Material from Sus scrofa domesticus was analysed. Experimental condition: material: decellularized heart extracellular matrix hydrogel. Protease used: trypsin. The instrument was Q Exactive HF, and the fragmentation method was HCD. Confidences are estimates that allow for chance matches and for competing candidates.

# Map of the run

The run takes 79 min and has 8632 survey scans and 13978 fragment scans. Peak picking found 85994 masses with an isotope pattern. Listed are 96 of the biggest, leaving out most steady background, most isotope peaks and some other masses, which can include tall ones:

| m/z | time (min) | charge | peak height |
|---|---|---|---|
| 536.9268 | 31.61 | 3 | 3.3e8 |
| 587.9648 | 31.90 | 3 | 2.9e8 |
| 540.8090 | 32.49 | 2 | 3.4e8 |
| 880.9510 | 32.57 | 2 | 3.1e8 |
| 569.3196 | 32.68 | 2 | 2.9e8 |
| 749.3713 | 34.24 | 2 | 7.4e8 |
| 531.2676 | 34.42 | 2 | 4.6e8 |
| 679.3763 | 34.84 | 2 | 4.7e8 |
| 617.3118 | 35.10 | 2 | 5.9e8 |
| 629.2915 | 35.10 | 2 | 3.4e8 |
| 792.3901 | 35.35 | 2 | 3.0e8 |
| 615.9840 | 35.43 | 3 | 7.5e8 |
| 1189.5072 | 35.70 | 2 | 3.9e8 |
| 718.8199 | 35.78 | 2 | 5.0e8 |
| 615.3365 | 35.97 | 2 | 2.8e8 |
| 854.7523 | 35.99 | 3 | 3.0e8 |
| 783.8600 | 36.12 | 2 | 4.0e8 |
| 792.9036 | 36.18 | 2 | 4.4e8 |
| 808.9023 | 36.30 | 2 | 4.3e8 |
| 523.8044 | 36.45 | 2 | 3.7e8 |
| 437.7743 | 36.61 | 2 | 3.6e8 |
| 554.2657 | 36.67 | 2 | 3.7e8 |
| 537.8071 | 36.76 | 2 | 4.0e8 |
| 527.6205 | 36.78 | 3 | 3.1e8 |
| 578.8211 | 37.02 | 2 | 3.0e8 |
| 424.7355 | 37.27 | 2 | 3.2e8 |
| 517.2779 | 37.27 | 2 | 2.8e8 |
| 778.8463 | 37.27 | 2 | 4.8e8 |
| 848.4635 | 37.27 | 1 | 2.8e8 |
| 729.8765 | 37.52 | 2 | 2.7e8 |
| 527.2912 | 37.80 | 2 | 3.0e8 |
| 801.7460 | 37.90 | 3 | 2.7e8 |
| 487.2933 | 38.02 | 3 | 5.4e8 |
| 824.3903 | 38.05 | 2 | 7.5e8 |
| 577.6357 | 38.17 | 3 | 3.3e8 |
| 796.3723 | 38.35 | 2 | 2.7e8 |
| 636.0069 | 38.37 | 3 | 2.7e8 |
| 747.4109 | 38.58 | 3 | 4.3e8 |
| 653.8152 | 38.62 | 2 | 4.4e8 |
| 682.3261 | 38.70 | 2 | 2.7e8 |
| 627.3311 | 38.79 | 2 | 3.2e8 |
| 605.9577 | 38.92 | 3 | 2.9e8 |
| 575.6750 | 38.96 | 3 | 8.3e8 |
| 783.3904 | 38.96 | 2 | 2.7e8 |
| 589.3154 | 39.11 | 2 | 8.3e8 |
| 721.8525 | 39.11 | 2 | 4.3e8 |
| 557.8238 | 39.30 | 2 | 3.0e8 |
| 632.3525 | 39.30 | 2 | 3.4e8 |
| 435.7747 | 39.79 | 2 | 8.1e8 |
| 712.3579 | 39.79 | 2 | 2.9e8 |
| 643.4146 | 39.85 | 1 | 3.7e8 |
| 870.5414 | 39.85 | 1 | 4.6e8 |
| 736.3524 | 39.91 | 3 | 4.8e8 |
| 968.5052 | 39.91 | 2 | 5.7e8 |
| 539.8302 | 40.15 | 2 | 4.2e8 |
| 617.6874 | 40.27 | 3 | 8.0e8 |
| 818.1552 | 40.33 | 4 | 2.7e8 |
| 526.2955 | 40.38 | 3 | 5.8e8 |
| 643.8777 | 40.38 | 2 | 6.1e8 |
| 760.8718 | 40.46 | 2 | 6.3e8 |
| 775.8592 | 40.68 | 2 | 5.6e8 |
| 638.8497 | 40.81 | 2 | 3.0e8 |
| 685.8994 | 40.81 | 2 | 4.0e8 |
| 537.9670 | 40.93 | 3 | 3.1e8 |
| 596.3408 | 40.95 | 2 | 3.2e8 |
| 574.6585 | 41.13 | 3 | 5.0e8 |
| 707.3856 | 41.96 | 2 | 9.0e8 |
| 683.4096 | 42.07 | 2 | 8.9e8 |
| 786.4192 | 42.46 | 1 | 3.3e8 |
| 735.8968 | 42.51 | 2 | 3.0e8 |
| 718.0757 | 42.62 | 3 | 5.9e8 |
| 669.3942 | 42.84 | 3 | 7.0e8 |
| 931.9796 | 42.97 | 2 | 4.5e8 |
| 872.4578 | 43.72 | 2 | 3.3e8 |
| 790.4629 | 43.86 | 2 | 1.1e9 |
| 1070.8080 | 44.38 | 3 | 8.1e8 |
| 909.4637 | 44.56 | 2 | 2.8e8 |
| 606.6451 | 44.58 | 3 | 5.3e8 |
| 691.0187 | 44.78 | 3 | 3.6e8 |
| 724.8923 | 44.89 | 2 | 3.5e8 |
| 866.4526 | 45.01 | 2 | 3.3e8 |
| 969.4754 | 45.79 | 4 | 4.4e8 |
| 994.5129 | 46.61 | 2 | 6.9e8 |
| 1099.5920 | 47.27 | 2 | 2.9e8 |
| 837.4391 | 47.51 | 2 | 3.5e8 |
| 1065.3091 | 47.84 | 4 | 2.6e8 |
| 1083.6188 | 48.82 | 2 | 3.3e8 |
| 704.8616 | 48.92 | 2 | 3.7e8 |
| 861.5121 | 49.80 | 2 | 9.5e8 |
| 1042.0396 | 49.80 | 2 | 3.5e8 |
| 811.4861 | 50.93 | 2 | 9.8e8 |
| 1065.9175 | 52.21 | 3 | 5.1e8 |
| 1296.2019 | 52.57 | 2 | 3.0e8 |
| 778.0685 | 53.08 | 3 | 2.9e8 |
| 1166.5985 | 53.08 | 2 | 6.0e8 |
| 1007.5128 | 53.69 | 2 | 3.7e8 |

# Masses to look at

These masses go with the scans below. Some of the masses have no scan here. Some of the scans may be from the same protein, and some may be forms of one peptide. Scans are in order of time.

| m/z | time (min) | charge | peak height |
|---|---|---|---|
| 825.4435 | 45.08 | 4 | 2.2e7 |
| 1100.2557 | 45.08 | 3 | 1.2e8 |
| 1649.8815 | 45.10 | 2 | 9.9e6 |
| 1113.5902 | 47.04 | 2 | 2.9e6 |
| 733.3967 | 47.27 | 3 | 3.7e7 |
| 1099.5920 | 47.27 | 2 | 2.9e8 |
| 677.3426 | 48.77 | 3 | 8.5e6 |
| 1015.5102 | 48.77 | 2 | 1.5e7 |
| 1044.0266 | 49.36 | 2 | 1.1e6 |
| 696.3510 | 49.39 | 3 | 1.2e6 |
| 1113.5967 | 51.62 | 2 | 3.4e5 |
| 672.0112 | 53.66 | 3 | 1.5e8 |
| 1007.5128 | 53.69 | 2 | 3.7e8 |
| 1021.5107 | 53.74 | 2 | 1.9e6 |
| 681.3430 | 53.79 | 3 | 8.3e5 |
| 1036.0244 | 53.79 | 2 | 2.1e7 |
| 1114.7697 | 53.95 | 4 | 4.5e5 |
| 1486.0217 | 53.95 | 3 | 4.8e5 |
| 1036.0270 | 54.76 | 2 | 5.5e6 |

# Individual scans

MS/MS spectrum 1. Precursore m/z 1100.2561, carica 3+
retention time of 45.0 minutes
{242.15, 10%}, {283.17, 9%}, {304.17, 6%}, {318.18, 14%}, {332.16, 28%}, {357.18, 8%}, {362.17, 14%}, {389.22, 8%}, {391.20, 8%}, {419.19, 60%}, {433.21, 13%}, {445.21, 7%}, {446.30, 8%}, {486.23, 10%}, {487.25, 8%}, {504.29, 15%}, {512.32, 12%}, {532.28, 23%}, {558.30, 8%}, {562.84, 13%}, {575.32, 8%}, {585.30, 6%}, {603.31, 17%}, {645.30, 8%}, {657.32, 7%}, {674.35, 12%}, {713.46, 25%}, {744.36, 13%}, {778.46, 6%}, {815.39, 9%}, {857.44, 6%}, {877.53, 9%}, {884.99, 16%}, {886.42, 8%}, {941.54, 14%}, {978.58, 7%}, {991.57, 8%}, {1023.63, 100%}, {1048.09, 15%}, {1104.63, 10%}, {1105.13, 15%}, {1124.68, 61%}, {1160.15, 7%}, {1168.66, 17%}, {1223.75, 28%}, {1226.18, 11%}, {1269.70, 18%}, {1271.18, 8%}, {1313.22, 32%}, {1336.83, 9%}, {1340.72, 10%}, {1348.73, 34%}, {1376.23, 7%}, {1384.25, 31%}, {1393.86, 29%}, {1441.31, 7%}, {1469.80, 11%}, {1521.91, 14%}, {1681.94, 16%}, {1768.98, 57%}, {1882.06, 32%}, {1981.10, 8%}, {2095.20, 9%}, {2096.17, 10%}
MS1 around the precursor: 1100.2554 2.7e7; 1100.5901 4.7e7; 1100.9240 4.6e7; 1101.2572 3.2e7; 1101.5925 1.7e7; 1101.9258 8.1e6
First choice: DVFGLAASSDQLNVISC[+57.0215]QGLVTPGRPGISLVK (confidence 99%)
From: Collagen alpha-1(VI) chain (A0A480QX91)
Identified fragments:
{242.15, 10%} [int. QL], {283.17, 9%} [?], {304.17, 6%} [int. VFG], {318.18, 14%} [int. FGL], {332.16, 28%} [?], {357.18, 8%} [int. DQL], {362.17, 14%} [b3], {389.22, 8%} [?], {391.20, 8%} [a4], {419.19, 60%} [b4], {433.21, 13%} [?], {445.21, 7%} [?], {446.30, 8%} [y4], {486.23, 10%} [?], {487.25, 8%} [?], {504.29, 15%} [?], {512.32, 12%} [y10++], {532.28, 23%} [b5], {558.30, 8%} [?], {562.84, 13%} [y11++], {575.32, 8%} [a6], {585.30, 6%} [b6-H2O], {603.31, 17%} [b6], {645.30, 8%} [?], {657.32, 7%} [?], {674.35, 12%} [b7], {713.46, 25%} [y7], {744.36, 13%} [?], {778.46, 6%} [?], {815.39, 9%} [?], {857.44, 6%} [?], {877.53, 9%} [?], {884.99, 16%} [y17++], {886.42, 8%} [?], {941.54, 14%} [y18++], {978.58, 7%} [?], {991.57, 8%} [?], {1023.63, 100%} [y10], {1048.09, 15%} [y20++], {1104.63, 10%} [y21++], {1105.13, 15%} [y21++ isotope], {1124.68, 61%} [y11], {1160.15, 7%} [y22-NH3++], {1168.66, 17%} [y22++], {1223.75, 28%} [y12], {1226.18, 11%} [y23++], {1269.70, 18%} [y24++], {1271.18, 8%} [?], {1313.22, 32%} [y25++], {1336.83, 9%} [y13], {1340.72, 10%} [?], {1348.73, 34%} [y26++], {1376.23, 7%} [?], {1384.25, 31%} [y27++], {1393.86, 29%} [y14], {1441.31, 7%} [?], {1469.80, 11%} [?], {1521.91, 14%} [y15], {1681.94, 16%} [y16], {1768.98, 57%} [y17], {1882.06, 32%} [y18], {1981.10, 8%} [?], {2095.20, 9%} [?], {2096.17, 10%} [?]

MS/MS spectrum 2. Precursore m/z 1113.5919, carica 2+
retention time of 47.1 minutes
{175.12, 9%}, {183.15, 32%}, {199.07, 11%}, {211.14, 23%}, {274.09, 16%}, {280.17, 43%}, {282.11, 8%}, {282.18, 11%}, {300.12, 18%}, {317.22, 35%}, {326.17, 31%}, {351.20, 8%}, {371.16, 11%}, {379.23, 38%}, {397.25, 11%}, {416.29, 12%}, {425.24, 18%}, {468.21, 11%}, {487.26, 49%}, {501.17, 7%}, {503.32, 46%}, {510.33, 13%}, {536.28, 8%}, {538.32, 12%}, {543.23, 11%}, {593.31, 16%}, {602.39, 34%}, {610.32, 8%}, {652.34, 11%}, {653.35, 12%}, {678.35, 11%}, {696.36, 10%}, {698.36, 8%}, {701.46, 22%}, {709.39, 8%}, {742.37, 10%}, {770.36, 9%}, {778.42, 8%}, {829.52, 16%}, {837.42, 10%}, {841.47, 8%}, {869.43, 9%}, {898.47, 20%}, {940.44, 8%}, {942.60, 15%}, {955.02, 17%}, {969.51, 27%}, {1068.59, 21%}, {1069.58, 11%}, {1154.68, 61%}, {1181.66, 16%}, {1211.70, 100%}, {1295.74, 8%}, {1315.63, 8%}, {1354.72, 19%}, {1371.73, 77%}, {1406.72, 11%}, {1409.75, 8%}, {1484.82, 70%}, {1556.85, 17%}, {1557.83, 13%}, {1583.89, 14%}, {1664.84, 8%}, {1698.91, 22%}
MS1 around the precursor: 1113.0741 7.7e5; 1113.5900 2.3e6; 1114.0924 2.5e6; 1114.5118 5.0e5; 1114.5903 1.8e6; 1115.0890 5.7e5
First choice: DTTPLS[+27.9949]VLC[+57.0215]GPDIQVVSVGIK (confidence 90%)
From: Collagen alpha-1(VI) chain (A0A480QX91)
Identified fragments:
{175.12, 9%} [?], {183.15, 32%} [int. PL-CO], {199.07, 11%} [b2-H2O], {211.14, 23%} [int. PL], {274.09, 16%} [?], {280.17, 43%} [?], {282.11, 8%} [?], {282.18, 11%} [?], {300.12, 18%} [b3-H2O], {317.22, 35%} [y3], {326.17, 31%} [int. PLS[+27.9949]], {351.20, 8%} [?], {371.16, 11%} [?], {379.23, 38%} [?], {397.25, 11%} [?], {416.29, 12%} [y4], {425.24, 18%} [int. PLS[+27.9949]V], {468.21, 11%} [?], {487.26, 49%} [?], {501.17, 7%} [?], {503.32, 46%} [y5], {510.33, 13%} [?], {536.28, 8%} [?], {538.32, 12%} [int. PLS[+27.9949]VL], {543.23, 11%} [?], {593.31, 16%} [?], {602.39, 34%} [y6], {610.32, 8%} [?], {652.34, 11%} [?], {653.35, 12%} [?], {678.35, 11%} [?], {696.36, 10%} [?], {698.36, 8%} [int. PLS[+27.9949]VLC[+57.0215]], {701.46, 22%} [y7], {709.39, 8%} [?], {742.37, 10%} [b7], {770.36, 9%} [?], {778.42, 8%} [?], {829.52, 16%} [y8], {837.42, 10%} [?], {841.47, 8%} [?], {869.43, 9%} [?], {898.47, 20%} [?], {940.44, 8%} [?], {942.60, 15%} [y9], {955.02, 17%} [?], {969.51, 27%} [?], {1068.59, 21%} [?], {1069.58, 11%} [?], {1154.68, 61%} [y11], {1181.66, 16%} [?], {1211.70, 100%} [y12], {1295.74, 8%} [?], {1315.63, 8%} [?], {1354.72, 19%} [y13-NH3], {1371.73, 77%} [y13], {1406.72, 11%} [?], {1409.75, 8%} [?], {1484.82, 70%} [y14], {1556.85, 17%} [?], {1557.83, 13%} [?], {1583.89, 14%} [y15], {1664.84, 8%} [?], {1698.91, 22%} [y16]

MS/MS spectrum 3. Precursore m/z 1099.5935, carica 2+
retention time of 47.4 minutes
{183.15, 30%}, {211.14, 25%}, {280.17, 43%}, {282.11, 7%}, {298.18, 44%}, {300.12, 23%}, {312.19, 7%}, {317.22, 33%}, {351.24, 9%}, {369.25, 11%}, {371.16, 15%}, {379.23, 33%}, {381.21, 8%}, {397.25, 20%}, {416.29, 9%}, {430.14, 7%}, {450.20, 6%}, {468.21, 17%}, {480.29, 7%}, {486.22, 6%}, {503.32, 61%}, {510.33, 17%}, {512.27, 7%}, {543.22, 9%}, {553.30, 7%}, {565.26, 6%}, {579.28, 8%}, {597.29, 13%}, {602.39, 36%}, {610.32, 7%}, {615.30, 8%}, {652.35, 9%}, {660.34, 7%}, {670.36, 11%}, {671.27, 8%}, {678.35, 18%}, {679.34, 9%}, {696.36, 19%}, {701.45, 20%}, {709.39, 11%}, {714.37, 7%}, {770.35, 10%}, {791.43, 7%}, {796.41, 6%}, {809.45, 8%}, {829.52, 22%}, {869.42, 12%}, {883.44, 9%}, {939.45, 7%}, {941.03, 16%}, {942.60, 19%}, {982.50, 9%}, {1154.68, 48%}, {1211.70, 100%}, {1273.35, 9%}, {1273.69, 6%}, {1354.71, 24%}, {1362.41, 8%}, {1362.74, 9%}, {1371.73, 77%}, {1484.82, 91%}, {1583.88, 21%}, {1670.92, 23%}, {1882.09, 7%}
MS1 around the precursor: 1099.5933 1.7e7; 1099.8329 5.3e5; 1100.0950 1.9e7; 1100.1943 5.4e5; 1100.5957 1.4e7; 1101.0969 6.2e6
Against scan 2, the neutral mass is about 28.00 Da lighter. The peaks in common include that scan's y7, y8, y9, y11, y12, y13, y14 and y15. Moved by the same mass: that scan's b7 to 714.37, y16 to 1670.92.
First choice: DTTPLSVLC[+57.0215]GPDIQVVSVGIK (confidence 99%)
From: Collagen alpha-1(VI) chain (A0A480QX91)
Identified fragments:
{183.15, 30%} [int. PL-CO], {211.14, 25%} [int. PL], {280.17, 43%} [int. PLS-H2O], {282.11, 7%} [?], {298.18, 44%} [int. PLS], {300.12, 23%} [b3-H2O], {312.19, 7%} [int. TPL], {317.22, 33%} [y3], {351.24, 9%} [?], {369.25, 11%} [?], {371.16, 15%} [?], {379.23, 33%} [?], {381.21, 8%} [?], {397.25, 20%} [int. PLSV], {416.29, 9%} [y4], {430.14, 7%} [int. C[+57.0215]GPD], {450.20, 6%} [?], {468.21, 17%} [?], {480.29, 7%} [?], {486.22, 6%} [?], {503.32, 61%} [y5], {510.33, 17%} [int. PLSVL], {512.27, 7%} [?], {543.22, 9%} [?], {553.30, 7%} [int. PDIQV], {565.26, 6%} [?], {579.28, 8%} [?], {597.29, 13%} [b6-H2O], {602.39, 36%} [y6], {610.32, 7%} [?], {615.30, 8%} [b6], {652.35, 9%} [?], {660.34, 7%} [?], {670.36, 11%} [int. PLSVLC[+57.0215]], {671.27, 8%} [?], {678.35, 18%} [?], {679.34, 9%} [?], {696.36, 19%} [b7-H2O], {701.45, 20%} [y7], {709.39, 11%} [?], {714.37, 7%} [b7], {770.35, 10%} [?], {791.43, 7%} [?], {796.41, 6%} [?], {809.45, 8%} [b8-H2O], {829.52, 22%} [y8], {869.42, 12%} [?], {883.44, 9%} [?], {939.45, 7%} [?], {941.03, 16%} [y18++], {942.60, 19%} [y9], {982.50, 9%} [?], {1154.68, 48%} [y11], {1211.70, 100%} [y12], {1273.35, 9%} [?], {1273.69, 6%} [?], {1354.71, 24%} [y13-NH3], {1362.41, 8%} [?], {1362.74, 9%} [?], {1371.73, 77%} [y13], {1484.82, 91%} [y14], {1583.88, 21%} [y15], {1670.92, 23%} [y16], {1882.09, 7%} [?]

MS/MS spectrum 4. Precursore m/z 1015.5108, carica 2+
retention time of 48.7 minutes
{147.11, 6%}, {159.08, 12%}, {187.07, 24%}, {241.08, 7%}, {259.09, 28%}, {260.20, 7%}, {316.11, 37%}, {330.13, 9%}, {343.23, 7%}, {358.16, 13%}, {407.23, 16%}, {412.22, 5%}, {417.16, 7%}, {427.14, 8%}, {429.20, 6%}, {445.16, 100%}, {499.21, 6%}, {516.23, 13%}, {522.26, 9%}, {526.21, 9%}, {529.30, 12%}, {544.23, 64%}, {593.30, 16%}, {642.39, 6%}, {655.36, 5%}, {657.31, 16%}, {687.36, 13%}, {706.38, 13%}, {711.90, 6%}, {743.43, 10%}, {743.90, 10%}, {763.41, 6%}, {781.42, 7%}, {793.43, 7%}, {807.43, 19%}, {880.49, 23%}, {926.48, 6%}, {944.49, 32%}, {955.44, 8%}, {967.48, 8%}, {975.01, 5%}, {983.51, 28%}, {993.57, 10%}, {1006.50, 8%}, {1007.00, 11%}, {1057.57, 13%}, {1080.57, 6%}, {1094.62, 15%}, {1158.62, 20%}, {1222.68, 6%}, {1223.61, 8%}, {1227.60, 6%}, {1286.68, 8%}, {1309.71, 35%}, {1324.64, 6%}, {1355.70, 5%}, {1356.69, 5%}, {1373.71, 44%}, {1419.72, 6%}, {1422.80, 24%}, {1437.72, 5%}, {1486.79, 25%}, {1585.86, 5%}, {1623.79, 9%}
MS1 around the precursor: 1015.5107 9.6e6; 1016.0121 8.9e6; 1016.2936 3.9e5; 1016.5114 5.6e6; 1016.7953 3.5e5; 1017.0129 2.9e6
First choice: DAEEVISQTIHTIADM[+15.9949]IK (confidence 99%)
From: Collagen alpha-1(VI) chain (A0A480QX91)
Identified fragments:
{147.11, 6%} [y1], {159.08, 12%} [a2], {187.07, 24%} [b2], {241.08, 7%} [int. EE-H2O], {259.09, 28%} [int. EE], {260.20, 7%} [y2], {316.11, 37%} [b3], {330.13, 9%} [int. AEE], {343.23, 7%} [y3-CH4SO], {358.16, 13%} [int. EEV], {407.23, 16%} [y3], {412.22, 5%} [?], {417.16, 7%} [a4], {427.14, 8%} [b4-H2O], {429.20, 6%} [int. AEEV], {445.16, 100%} [b4], {499.21, 6%} [?], {516.23, 13%} [a5], {522.26, 9%} [y4], {526.21, 9%} [b5-H2O], {529.30, 12%} [y5-CH4SO], {544.23, 64%} [b5], {593.30, 16%} [y5], {642.39, 6%} [y6-CH4SO], {655.36, 5%} [y12-CH4SO++], {657.31, 16%} [b6], {687.36, 13%} [y12++], {706.38, 13%} [y6], {711.90, 6%} [y13-CH4SO++], {743.43, 10%} [y7-CH4SO], {743.90, 10%} [y13++], {763.41, 6%} [?], {781.42, 7%} [?], {793.43, 7%} [y14++], {807.43, 19%} [y7], {880.49, 23%} [y8-CH4SO], {926.48, 6%} [y8-H2O], {944.49, 32%} [y8], {955.44, 8%} [b9-H2O], {967.48, 8%} [?], {975.01, 5%} [?], {983.51, 28%} [precursor-CH4SO++], {993.57, 10%} [y9-CH4SO], {1006.50, 8%} [precursor-H2O++], {1007.00, 11%} [precursor-NH3++], {1057.57, 13%} [y9], {1080.57, 6%} [?], {1094.62, 15%} [y10-CH4SO], {1158.62, 20%} [y10], {1222.68, 6%} [y11-CH4SO], {1223.61, 8%} [?], {1227.60, 6%} [?], {1286.68, 8%} [y11], {1309.71, 35%} [y12-CH4SO], {1324.64, 6%} [b12], {1355.70, 5%} [y12-H2O], {1356.69, 5%} [y12-NH3], {1373.71, 44%} [y12], {1419.72, 6%} [b13-H2O], {1422.80, 24%} [y13-CH4SO], {1437.72, 5%} [b13], {1486.79, 25%} [y13], {1585.86, 5%} [y14], {1623.79, 9%} [b15]

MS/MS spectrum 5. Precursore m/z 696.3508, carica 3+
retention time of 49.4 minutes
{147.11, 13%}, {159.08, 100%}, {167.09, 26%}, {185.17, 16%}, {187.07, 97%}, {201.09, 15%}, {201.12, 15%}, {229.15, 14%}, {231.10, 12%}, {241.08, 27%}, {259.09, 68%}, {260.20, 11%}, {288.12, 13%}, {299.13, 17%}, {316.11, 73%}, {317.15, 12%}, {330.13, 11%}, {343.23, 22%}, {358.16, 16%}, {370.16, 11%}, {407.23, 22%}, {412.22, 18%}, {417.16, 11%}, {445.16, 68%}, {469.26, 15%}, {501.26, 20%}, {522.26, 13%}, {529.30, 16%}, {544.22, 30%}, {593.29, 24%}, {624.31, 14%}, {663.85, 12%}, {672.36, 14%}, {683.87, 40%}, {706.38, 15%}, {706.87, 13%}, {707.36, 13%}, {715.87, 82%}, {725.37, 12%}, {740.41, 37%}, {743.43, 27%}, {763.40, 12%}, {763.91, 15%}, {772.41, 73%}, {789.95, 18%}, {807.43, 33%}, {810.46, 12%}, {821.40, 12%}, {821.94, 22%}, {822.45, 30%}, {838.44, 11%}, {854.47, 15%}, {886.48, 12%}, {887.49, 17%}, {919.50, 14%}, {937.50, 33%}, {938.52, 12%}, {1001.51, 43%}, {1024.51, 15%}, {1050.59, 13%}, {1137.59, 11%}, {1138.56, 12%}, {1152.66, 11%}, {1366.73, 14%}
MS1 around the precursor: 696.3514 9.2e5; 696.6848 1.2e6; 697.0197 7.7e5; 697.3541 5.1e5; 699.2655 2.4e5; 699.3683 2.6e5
Relative to scan 4, this peptide measures about 57.02 Da heavier. The peaks in common include scan 4's b5, y1, y2, y3, y4, y5, y6 and y7. Moved by the same mass, divided by the ion's charge: that scan's y8 to 1001.51, y12++ to 715.87, y13++ to 772.41, y14++ to 821.94.
First choice: DAEEVISQTIH[+57.0215]TIADM[+15.9949]IK (confidence 90%)
From: Collagen alpha-1(VI) chain (A0A480QX91)
Identified fragments:
{147.11, 13%} [y1], {159.08, 100%} [a2], {167.09, 26%} [?], {185.17, 16%} [?], {187.07, 97%} [b2], {201.09, 15%} [int. AE], {201.12, 15%} [int. IS], {229.15, 14%} [?], {231.10, 12%} [int. EE-CO], {241.08, 27%} [int. EE-H2O], {259.09, 68%} [int. EE], {260.20, 11%} [y2], {288.12, 13%} [a3], {299.13, 17%} [int. SQT-H2O], {316.11, 73%} [b3], {317.15, 12%} [int. SQT], {330.13, 11%} [int. AEE], {343.23, 22%} [y3-CH4SO], {358.16, 16%} [int. EEV], {370.16, 11%} [?], {407.23, 22%} [y3], {412.22, 18%} [?], {417.16, 11%} [a4], {445.16, 68%} [b4], {469.26, 15%} [y8-CH4SO++], {501.26, 20%} [y8++], {522.26, 13%} [y4], {529.30, 16%} [y5-CH4SO], {544.22, 30%} [b5], {593.29, 24%} [y5], {624.31, 14%} [?], {663.85, 12%} [?], {672.36, 14%} [y11++], {683.87, 40%} [y12-CH4SO++], {706.38, 15%} [y6], {706.87, 13%} [y12-H2O++], {707.36, 13%} [y12-NH3++], {715.87, 82%} [y12++], {725.37, 12%} [?], {740.41, 37%} [y13-CH4SO++], {743.43, 27%} [y7-CH4SO], {763.40, 12%} [y13-H2O++], {763.91, 15%} [y13-NH3++], {772.41, 73%} [y13++], {789.95, 18%} [y14-CH4SO++], {807.43, 33%} [y7], {810.46, 12%} [?], {821.40, 12%} [?], {821.94, 22%} [y14++], {822.45, 30%} [y14++ isotope], {838.44, 11%} [?], {854.47, 15%} [y15-CH4SO++], {886.48, 12%} [y15++], {887.49, 17%} [?], {919.50, 14%} [?], {937.50, 33%} [?], {938.52, 12%} [?], {1001.51, 43%} [y8], {1024.51, 15%} [?], {1050.59, 13%} [?], {1137.59, 11%} [?], {1138.56, 12%} [?], {1152.66, 11%} [?], {1366.73, 14%} [y12-CH4SO]

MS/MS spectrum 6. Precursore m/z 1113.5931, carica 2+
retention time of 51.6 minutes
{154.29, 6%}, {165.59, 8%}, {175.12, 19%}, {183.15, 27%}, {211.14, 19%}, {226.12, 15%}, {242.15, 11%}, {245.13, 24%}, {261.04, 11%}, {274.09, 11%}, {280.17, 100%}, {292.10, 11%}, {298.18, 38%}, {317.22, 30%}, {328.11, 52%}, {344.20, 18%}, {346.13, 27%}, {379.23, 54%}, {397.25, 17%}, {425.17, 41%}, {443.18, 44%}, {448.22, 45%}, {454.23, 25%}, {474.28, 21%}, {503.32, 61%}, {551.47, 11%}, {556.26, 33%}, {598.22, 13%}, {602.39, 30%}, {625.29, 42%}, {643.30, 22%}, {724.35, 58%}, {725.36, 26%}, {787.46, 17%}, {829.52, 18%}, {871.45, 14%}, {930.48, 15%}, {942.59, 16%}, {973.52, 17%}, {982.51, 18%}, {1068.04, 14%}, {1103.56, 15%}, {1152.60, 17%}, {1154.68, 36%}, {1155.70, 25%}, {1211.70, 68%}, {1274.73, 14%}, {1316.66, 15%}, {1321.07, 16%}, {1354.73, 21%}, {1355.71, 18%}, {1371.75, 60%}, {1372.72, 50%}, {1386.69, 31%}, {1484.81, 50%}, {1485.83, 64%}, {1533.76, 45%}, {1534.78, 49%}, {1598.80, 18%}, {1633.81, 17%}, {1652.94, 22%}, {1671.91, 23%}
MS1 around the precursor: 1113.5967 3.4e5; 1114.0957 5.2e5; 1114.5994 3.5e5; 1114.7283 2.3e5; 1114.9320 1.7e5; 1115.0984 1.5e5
Same precursor as scan 2, but 5 min later. A modification may sit on another residue here, which would move the fragments between the two sites. Recurring here: that scan's y5, y6, y8, y9, y11, y12, y13 and y14.
First choice: [+27.9949]-DTTPLSVLC[+57.0215]GPDIQVVSVGIK (confidence 80%); or something unlisted (confidence 20%)
From: Collagen alpha-1(VI) chain (A0A480QX91), if the peptide is right
Identified fragments:
{154.29, 6%} [?], {165.59, 8%} [?], {175.12, 19%} [?], {183.15, 27%} [int. PL-CO], {211.14, 19%} [int. PL], {226.12, 15%} [?], {242.15, 11%} [int. IQ], {245.13, 24%} [?], {261.04, 11%} [?], {274.09, 11%} [?], {280.17, 100%} [int. PLS-H2O], {292.10, 11%} [?], {298.18, 38%} [int. PLS], {317.22, 30%} [y3], {328.11, 52%} [b3-H2O], {344.20, 18%} [?], {346.13, 27%} [b3], {379.23, 54%} [?], {397.25, 17%} [int. PLSV], {425.17, 41%} [b4-H2O], {443.18, 44%} [b4], {448.22, 45%} [?], {454.23, 25%} [int. PDIQ], {474.28, 21%} [?], {503.32, 61%} [y5], {551.47, 11%} [?], {556.26, 33%} [b5], {598.22, 13%} [?], {602.39, 30%} [y6], {625.29, 42%} [b6-H2O], {643.30, 22%} [b6], {724.35, 58%} [b7-H2O], {725.36, 26%} [?], {787.46, 17%} [?], {829.52, 18%} [y8], {871.45, 14%} [?], {930.48, 15%} [?], {942.59, 16%} [y9], {973.52, 17%} [?], {982.51, 18%} [?], {1068.04, 14%} [?], {1103.56, 15%} [?], {1152.60, 17%} [?], {1154.68, 36%} [y11], {1155.70, 25%} [?], {1211.70, 68%} [y12], {1274.73, 14%} [?], {1316.66, 15%} [?], {1321.07, 16%} [?], {1354.73, 21%} [y13-NH3], {1355.71, 18%} [?], {1371.75, 60%} [y13], {1372.72, 50%} [?], {1386.69, 31%} [?], {1484.81, 50%} [y14], {1485.83, 64%} [y14 isotope], {1533.76, 45%} [?], {1534.78, 49%} [?], {1598.80, 18%} [?], {1633.81, 17%} [?], {1652.94, 22%} [y16-H2O], {1671.91, 23%} [?]

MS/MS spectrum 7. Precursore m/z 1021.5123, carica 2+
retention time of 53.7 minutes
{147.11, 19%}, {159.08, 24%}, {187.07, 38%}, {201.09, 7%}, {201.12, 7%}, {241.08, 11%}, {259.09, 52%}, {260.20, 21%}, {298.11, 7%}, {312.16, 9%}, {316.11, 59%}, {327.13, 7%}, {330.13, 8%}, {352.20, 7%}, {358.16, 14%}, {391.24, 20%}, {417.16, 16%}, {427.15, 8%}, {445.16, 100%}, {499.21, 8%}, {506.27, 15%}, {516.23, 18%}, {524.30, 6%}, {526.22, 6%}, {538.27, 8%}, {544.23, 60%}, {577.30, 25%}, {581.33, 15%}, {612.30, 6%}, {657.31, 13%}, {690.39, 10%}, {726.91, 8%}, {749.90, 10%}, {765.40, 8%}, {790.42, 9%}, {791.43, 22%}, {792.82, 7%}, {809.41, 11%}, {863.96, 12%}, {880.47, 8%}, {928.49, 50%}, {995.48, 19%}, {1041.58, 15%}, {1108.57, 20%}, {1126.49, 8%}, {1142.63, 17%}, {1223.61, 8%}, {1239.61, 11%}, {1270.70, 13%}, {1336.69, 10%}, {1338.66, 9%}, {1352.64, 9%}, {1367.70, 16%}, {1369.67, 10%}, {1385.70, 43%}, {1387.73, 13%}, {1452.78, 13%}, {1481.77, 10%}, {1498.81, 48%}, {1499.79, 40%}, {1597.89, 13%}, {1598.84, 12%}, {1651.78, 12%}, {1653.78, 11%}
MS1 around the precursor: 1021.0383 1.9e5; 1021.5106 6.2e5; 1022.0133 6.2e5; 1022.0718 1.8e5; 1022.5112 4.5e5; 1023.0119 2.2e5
Relative to scan 4, this peptide measures about 12.00 Da heavier. Shared peaks include scan 4's b2, b3, b4, b5, b6, y1 and y2. Moved by the same mass, divided by the ion's charge: scan 4's y12 to 1385.70, y13 to 1498.81, y13++ to 749.90.
First choice: DAEEVIS[+27.9949]QTIHTIADMIK (confidence 90%)
From: Collagen alpha-1(VI) chain (A0A480QX91)
Identified fragments:
{147.11, 19%} [y1], {159.08, 24%} [a2], {187.07, 38%} [b2], {201.09, 7%} [int. AE], {201.12, 7%} [?], {241.08, 11%} [int. EE-H2O], {259.09, 52%} [int. EE], {260.20, 21%} [y2], {298.11, 7%} [b3-H2O], {312.16, 9%} [?], {316.11, 59%} [b3], {327.13, 7%} [?], {330.13, 8%} [int. AEE], {352.20, 7%} [int. TIH], {358.16, 14%} [int. EEV], {391.24, 20%} [y3], {417.16, 16%} [a4], {427.15, 8%} [b4-H2O], {445.16, 100%} [b4], {499.21, 8%} [?], {506.27, 15%} [y4], {516.23, 18%} [a5], {524.30, 6%} [?], {526.22, 6%} [b5-H2O], {538.27, 8%} [?], {544.23, 60%} [b5], {577.30, 25%} [y5], {581.33, 15%} [?], {612.30, 6%} [?], {657.31, 13%} [b6], {690.39, 10%} [y6], {726.91, 8%} [?], {749.90, 10%} [y13++], {765.40, 8%} [?], {790.42, 9%} [?], {791.43, 22%} [y7], {792.82, 7%} [?], {809.41, 11%} [?], {863.96, 12%} [y15++], {880.47, 8%} [?], {928.49, 50%} [y8], {995.48, 19%} [?], {1041.58, 15%} [y9], {1108.57, 20%} [?], {1126.49, 8%} [?], {1142.63, 17%} [y10], {1223.61, 8%} [?], {1239.61, 11%} [?], {1270.70, 13%} [?], {1336.69, 10%} [?], {1338.66, 9%} [?], {1352.64, 9%} [b12], {1367.70, 16%} [y12-H2O], {1369.67, 10%} [?], {1385.70, 43%} [y12], {1387.73, 13%} [?], {1452.78, 13%} [?], {1481.77, 10%} [y13-NH3], {1498.81, 48%} [y13], {1499.79, 40%} [?], {1597.89, 13%} [?], {1598.84, 12%} [?], {1651.78, 12%} [b15], {1653.78, 11%} [?]

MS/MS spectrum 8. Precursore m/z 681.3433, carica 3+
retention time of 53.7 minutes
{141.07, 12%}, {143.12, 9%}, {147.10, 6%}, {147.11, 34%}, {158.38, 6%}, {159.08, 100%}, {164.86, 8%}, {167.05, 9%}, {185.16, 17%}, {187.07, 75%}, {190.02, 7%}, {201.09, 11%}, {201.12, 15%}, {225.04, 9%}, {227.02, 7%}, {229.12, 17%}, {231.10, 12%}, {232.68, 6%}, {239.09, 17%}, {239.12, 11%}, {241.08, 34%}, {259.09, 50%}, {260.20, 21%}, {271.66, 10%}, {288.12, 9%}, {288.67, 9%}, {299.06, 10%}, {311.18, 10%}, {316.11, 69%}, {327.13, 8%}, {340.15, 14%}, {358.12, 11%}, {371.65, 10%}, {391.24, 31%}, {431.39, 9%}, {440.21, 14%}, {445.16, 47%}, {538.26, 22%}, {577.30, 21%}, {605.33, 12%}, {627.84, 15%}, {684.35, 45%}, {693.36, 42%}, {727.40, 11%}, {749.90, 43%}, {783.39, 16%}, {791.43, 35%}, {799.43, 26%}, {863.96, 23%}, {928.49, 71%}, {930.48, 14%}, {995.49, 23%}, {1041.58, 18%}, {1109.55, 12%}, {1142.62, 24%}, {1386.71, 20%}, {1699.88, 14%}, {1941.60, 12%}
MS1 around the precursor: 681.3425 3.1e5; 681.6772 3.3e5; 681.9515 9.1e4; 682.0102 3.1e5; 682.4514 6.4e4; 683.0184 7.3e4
Same neutral mass as scan 7, at another charge and at about the same time. The peaks in common include scan 7's y3, y5, y7, y8, y9, y10, y13++ and y15++.
First choice: DAEEVIS[+27.9949]QTIHTIADMIK (confidence 85%); or something unlisted (confidence 15%)
From: Collagen alpha-1(VI) chain (A0A480QX91)
Identified fragments:
{141.07, 12%} [?], {143.12, 9%} [?], {147.10, 6%} [?], {147.11, 34%} [y1], {158.38, 6%} [?], {159.08, 100%} [a2], {164.86, 8%} [?], {167.05, 9%} [?], {185.16, 17%} [?], {187.07, 75%} [b2], {190.02, 7%} [?], {201.09, 11%} [int. AE], {201.12, 15%} [int. EV-CO], {225.04, 9%} [?], {227.02, 7%} [?], {229.12, 17%} [int. EV], {231.10, 12%} [int. EE-CO], {232.68, 6%} [?], {239.09, 17%} [?], {239.12, 11%} [?], {241.08, 34%} [int. EE-H2O], {259.09, 50%} [int. EE], {260.20, 21%} [y2], {271.66, 10%} [?], {288.12, 9%} [a3], {288.67, 9%} [?], {299.06, 10%} [?], {311.18, 10%} [?], {316.11, 69%} [b3], {327.13, 8%} [?], {340.15, 14%} [?], {358.12, 11%} [?], {371.65, 10%} [?], {391.24, 31%} [y3], {431.39, 9%} [?], {440.21, 14%} [?], {445.16, 47%} [b4], {538.26, 22%} [?], {577.30, 21%} [y5], {605.33, 12%} [?], {627.84, 15%} [?], {684.35, 45%} [y12-H2O++], {693.36, 42%} [y12++], {727.40, 11%} [?], {749.90, 43%} [y13++], {783.39, 16%} [?], {791.43, 35%} [y7], {799.43, 26%} [y14++], {863.96, 23%} [y15++], {928.49, 71%} [y8], {930.48, 14%} [?], {995.49, 23%} [?], {1041.58, 18%} [y9], {1109.55, 12%} [?], {1142.62, 24%} [y10], {1386.71, 20%} [?], {1699.88, 14%} [?], {1941.60, 12%} [?]

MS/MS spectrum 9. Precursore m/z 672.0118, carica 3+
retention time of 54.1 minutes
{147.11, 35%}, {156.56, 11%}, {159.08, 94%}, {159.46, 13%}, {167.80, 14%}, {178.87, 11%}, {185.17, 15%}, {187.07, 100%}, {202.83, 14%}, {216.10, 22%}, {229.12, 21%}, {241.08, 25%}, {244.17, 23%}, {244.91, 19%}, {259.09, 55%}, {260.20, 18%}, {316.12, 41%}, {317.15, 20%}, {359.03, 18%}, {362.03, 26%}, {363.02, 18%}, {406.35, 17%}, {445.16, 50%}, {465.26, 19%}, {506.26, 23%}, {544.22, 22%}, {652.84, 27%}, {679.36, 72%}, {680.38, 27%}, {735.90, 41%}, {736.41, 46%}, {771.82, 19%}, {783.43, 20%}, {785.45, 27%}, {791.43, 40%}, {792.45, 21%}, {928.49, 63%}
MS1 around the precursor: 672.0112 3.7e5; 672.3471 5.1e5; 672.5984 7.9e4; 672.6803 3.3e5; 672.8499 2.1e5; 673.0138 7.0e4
Compared with scan 4, this peptide measures about 15.99 Da lighter. The peaks in common include scan 4's b2, b3, b4, b5, y1 and y2. Shifted by that mass, divided by the ion's charge: scan 4's y4 to 506.26, y7 to 791.43, y8 to 928.49, y12++ to 679.36, y13++ to 735.90.
First choice: DAEEVISQTIHTIADMIK (confidence 99%)
From: Collagen alpha-1(VI) chain (A0A480QX91)
Identified fragments:
{147.11, 35%} [y1], {156.56, 11%} [?], {159.08, 94%} [a2], {159.46, 13%} [?], {167.80, 14%} [?], {178.87, 11%} [?], {185.17, 15%} [?], {187.07, 100%} [b2], {202.83, 14%} [?], {216.10, 22%} [int. SQ], {229.12, 21%} [int. EV], {241.08, 25%} [int. EE-H2O], {244.17, 23%} [?], {244.91, 19%} [?], {259.09, 55%} [int. EE], {260.20, 18%} [y2], {316.12, 41%} [b3], {317.15, 20%} [int. SQT], {359.03, 18%} [?], {362.03, 26%} [?], {363.02, 18%} [?], {406.35, 17%} [?], {445.16, 50%} [b4], {465.26, 19%} [?], {506.26, 23%} [y4], {544.22, 22%} [b5], {652.84, 27%} [?], {679.36, 72%} [y12++], {680.38, 27%} [?], {735.90, 41%} [y13++], {736.41, 46%} [y13++ isotope], {771.82, 19%} [?], {783.43, 20%} [?], {785.45, 27%} [y14++], {791.43, 40%} [y7], {792.45, 21%} [?], {928.49, 63%} [y8]

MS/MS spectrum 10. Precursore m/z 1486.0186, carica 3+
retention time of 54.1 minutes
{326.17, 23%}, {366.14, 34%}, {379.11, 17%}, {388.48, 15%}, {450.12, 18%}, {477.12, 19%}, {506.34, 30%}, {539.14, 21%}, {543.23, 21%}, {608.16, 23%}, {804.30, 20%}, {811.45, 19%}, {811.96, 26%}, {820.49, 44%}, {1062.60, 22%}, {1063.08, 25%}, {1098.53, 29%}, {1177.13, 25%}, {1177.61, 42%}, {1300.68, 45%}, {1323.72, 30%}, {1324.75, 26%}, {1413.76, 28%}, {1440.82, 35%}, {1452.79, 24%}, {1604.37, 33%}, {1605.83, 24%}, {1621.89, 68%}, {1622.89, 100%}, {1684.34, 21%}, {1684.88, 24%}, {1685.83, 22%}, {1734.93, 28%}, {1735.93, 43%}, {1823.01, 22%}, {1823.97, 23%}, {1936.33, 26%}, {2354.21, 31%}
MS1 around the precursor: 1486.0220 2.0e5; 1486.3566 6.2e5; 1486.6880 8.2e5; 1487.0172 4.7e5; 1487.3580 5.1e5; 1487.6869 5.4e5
First choice: MC[+57.0215]SC[+57.0215]C[+57.0215]EC[+57.0215]TC[+57.0215]GPIDILFVLDSSESIGLQNFEIAKDFIVK (confidence 90%)
From: Collagen alpha-1(VI) chain (A0A480QX91)
Identified fragments:
{326.17, 23%} [int. PID], {366.14, 34%} [?], {379.11, 17%} [b3], {388.48, 15%} [?], {450.12, 18%} [?], {477.12, 19%} [?], {506.34, 30%} [y4], {539.14, 21%} [b4], {543.23, 21%} [?], {608.16, 23%} [?], {804.30, 20%} [?], {811.45, 19%} [y14++], {811.96, 26%} [y14++ isotope], {820.49, 44%} [y7], {1062.60, 22%} [y9], {1063.08, 25%} [y19++], {1098.53, 29%} [?], {1177.13, 25%} [y21++], {1177.61, 42%} [?], {1300.68, 45%} [?], {1323.72, 30%} [y11], {1324.75, 26%} [?], {1413.76, 28%} [?], {1440.82, 35%} [?], {1452.79, 24%} [?], {1604.37, 33%} [y29++], {1605.83, 24%} [?], {1621.89, 68%} [y14], {1622.89, 100%} [y14 isotope], {1684.34, 21%} [?], {1684.88, 24%} [?], {1685.83, 22%} [?], {1734.93, 28%} [y31++], {1735.93, 43%} [?], {1823.01, 22%} [?], {1823.97, 23%} [?], {1936.33, 26%} [?], {2354.21, 31%} [?]

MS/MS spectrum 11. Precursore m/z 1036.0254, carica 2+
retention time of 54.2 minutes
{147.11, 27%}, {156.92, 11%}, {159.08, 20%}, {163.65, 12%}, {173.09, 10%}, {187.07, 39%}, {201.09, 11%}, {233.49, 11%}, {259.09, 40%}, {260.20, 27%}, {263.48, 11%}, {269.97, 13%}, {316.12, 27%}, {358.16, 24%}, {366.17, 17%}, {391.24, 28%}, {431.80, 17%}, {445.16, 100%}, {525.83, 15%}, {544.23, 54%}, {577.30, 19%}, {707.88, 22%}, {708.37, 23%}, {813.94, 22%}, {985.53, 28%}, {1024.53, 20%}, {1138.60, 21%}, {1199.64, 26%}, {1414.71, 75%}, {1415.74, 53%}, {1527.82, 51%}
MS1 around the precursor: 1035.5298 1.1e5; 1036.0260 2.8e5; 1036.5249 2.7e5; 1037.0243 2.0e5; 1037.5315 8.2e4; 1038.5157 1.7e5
Compared with scan 9, the neutral mass is about 57.02 Da heavier. The peaks in common include scan 9's b2, b3, b4, b5, y1 and y2. Moved by the same mass, divided by the ion's charge: scan 9's y12++ to 707.88, y14++ to 813.94.
First choice: DAEEVISQTIH[+57.0215]TIADMIK (confidence 70%); or something unlisted (confidence 30%)
From: Collagen alpha-1(VI) chain (A0A480QX91), if the peptide is right
Identified fragments:
{147.11, 27%} [y1], {156.92, 11%} [?], {159.08, 20%} [a2], {163.65, 12%} [?], {173.09, 10%} [int. AE-CO], {187.07, 39%} [b2], {201.09, 11%} [int. AE], {233.49, 11%} [?], {259.09, 40%} [int. EE], {260.20, 27%} [y2], {263.48, 11%} [?], {269.97, 13%} [?], {316.12, 27%} [b3], {358.16, 24%} [int. EEV], {366.17, 17%} [?], {391.24, 28%} [y3], {431.80, 17%} [?], {445.16, 100%} [b4], {525.83, 15%} [?], {544.23, 54%} [b5], {577.30, 19%} [y5], {707.88, 22%} [y12++], {708.37, 23%} [?], {813.94, 22%} [y14++], {985.53, 28%} [?], {1024.53, 20%} [?], {1138.60, 21%} [?], {1199.64, 26%} [y10], {1414.71, 75%} [?], {1415.74, 53%} [?], {1527.82, 51%} [y13]

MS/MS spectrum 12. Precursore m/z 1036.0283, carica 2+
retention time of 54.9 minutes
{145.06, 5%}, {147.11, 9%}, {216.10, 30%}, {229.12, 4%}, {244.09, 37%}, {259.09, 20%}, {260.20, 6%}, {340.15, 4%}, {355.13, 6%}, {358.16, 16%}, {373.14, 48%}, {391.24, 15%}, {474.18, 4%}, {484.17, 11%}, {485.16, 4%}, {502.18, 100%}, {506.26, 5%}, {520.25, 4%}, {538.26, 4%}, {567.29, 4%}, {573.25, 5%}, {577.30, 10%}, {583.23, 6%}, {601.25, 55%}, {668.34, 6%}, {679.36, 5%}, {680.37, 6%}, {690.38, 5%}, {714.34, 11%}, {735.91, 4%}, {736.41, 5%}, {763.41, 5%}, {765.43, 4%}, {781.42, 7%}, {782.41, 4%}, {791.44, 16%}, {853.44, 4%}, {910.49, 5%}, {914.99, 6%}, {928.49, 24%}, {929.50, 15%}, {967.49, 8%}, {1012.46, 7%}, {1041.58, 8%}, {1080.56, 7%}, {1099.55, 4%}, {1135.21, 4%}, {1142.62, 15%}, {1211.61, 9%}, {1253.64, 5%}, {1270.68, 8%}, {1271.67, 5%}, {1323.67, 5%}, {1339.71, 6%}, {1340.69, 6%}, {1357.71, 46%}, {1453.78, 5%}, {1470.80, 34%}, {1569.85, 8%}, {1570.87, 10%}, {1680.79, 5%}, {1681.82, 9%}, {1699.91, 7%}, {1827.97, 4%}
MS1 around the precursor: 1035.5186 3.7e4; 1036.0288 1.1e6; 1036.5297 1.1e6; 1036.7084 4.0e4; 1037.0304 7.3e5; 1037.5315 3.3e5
Relative to scan 9, the neutral mass is about 57.03 Da heavier. Shared peaks include that scan's y1, y2, y4, y7, y8, y12++ and y13++. Shifted by that mass: scan 9's b2 to 244.09, b3 to 373.14, b4 to 502.18, b5 to 601.25.
First choice: [+57.0215]-DAEEVISQTIHTIADMIK (confidence 70%); or something unlisted (confidence 30%)
From: Collagen alpha-1(VI) chain (A0A480QX91), if the peptide is right
Identified fragments:
{145.06, 5%} [a1], {147.11, 9%} [y1], {216.10, 30%} [a2], {229.12, 4%} [int. EV], {244.09, 37%} [b2], {259.09, 20%} [int. EE], {260.20, 6%} [y2], {340.15, 4%} [int. EEV-H2O], {355.13, 6%} [b3-H2O], {358.16, 16%} [int. EEV], {373.14, 48%} [b3], {391.24, 15%} [y3], {474.18, 4%} [a4], {484.17, 11%} [b4-H2O], {485.16, 4%} [?], {502.18, 100%} [b4], {506.26, 5%} [y4], {520.25, 4%} [?], {538.26, 4%} [?], {567.29, 4%} [?], {573.25, 5%} [a5], {577.30, 10%} [y5], {583.23, 6%} [b5-H2O], {601.25, 55%} [b5], {668.34, 6%} [?], {679.36, 5%} [y12++], {680.37, 6%} [?], {690.38, 5%} [?], {714.34, 11%} [b6], {735.91, 4%} [y13++], {736.41, 5%} [y13++ isotope], {763.41, 5%} [?], {765.43, 4%} [?], {781.42, 7%} [?], {782.41, 4%} [?], {791.44, 16%} [y7], {853.44, 4%} [?], {910.49, 5%} [y8-H2O], {914.99, 6%} [?], {928.49, 24%} [y8], {929.50, 15%} [?], {967.49, 8%} [?], {1012.46, 7%} [b9-H2O], {1041.58, 8%} [y9], {1080.56, 7%} [?], {1099.55, 4%} [?], {1135.21, 4%} [?], {1142.62, 15%} [y10], {1211.61, 9%} [?], {1253.64, 5%} [y11-NH3], {1270.68, 8%} [y11], {1271.67, 5%} [?], {1323.67, 5%} [?], {1339.71, 6%} [y12-H2O], {1340.69, 6%} [y12-NH3], {1357.71, 46%} [y12], {1453.78, 5%} [y13-NH3], {1470.80, 34%} [y13], {1569.85, 8%} [?], {1570.87, 10%} [?], {1680.79, 5%} [?], {1681.82, 9%} [?], {1699.91, 7%} [?], {1827.97, 4%} [?]

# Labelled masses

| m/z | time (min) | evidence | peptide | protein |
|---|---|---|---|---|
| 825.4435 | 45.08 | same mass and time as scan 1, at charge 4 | DVFGLAASSDQLNVISC[+57.0215]QGLVTPGRPGISLVK | Collagen alpha-1(VI) chain (A0A480QX91) |
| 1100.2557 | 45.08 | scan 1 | DVFGLAASSDQLNVISC[+57.0215]QGLVTPGRPGISLVK | Collagen alpha-1(VI) chain (A0A480QX91) |
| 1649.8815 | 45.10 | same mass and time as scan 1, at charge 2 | DVFGLAASSDQLNVISC[+57.0215]QGLVTPGRPGISLVK | Collagen alpha-1(VI) chain (A0A480QX91) |
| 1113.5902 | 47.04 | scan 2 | DTTPLS[+27.9949]VLC[+57.0215]GPDIQVVSVGIK | Collagen alpha-1(VI) chain (A0A480QX91) |
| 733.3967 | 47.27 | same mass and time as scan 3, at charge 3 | DTTPLSVLC[+57.0215]GPDIQVVSVGIK | Collagen alpha-1(VI) chain (A0A480QX91) |
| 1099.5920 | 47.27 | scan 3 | DTTPLSVLC[+57.0215]GPDIQVVSVGIK | Collagen alpha-1(VI) chain (A0A480QX91) |
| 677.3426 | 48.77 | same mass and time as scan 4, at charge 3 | DAEEVISQTIHTIADM[+15.9949]IK | Collagen alpha-1(VI) chain (A0A480QX91) |
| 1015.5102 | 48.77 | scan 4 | DAEEVISQTIHTIADM[+15.9949]IK | Collagen alpha-1(VI) chain (A0A480QX91) |
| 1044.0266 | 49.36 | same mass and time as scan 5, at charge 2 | DAEEVISQTIH[+57.0215]TIADM[+15.9949]IK | Collagen alpha-1(VI) chain (A0A480QX91) |
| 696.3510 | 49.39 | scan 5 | DAEEVISQTIH[+57.0215]TIADM[+15.9949]IK | Collagen alpha-1(VI) chain (A0A480QX91) |
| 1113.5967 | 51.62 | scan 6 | [+27.9949]-DTTPLSVLC[+57.0215]GPDIQVVSVGIK (uncertain) | Collagen alpha-1(VI) chain (A0A480QX91), if the peptide is right |
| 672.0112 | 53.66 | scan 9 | DAEEVISQTIHTIADMIK | Collagen alpha-1(VI) chain (A0A480QX91) |
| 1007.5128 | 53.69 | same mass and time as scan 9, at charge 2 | DAEEVISQTIHTIADMIK | Collagen alpha-1(VI) chain (A0A480QX91) |
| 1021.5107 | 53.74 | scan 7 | DAEEVIS[+27.9949]QTIHTIADMIK | Collagen alpha-1(VI) chain (A0A480QX91) |
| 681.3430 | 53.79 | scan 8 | DAEEVIS[+27.9949]QTIHTIADMIK | Collagen alpha-1(VI) chain (A0A480QX91) |
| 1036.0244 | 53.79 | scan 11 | DAEEVISQTIH[+57.0215]TIADMIK (uncertain) | Collagen alpha-1(VI) chain (A0A480QX91), if the peptide is right |
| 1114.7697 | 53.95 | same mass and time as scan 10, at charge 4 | MC[+57.0215]SC[+57.0215]C[+57.0215]EC[+57.0215]TC[+57.0215]GPIDILFVLDSSESIGLQNFEIAKDFIVK | Collagen alpha-1(VI) chain (A0A480QX91) |
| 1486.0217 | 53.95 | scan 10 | MC[+57.0215]SC[+57.0215]C[+57.0215]EC[+57.0215]TC[+57.0215]GPIDILFVLDSSESIGLQNFEIAKDFIVK | Collagen alpha-1(VI) chain (A0A480QX91) |
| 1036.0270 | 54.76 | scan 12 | [+57.0215]-DAEEVISQTIHTIADMIK (uncertain) | Collagen alpha-1(VI) chain (A0A480QX91), if the peptide is right |

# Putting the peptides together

- Scans 1, 2, 3, 4, 5, 7, 8, 9 and 10: 4 peptides of Collagen alpha-1(VI) chain (A0A480QX91). These scans cover residues 223-240, 725-762 and 859-911 of its 1149 residues. Scans 6, 11 and 12 may belong here too.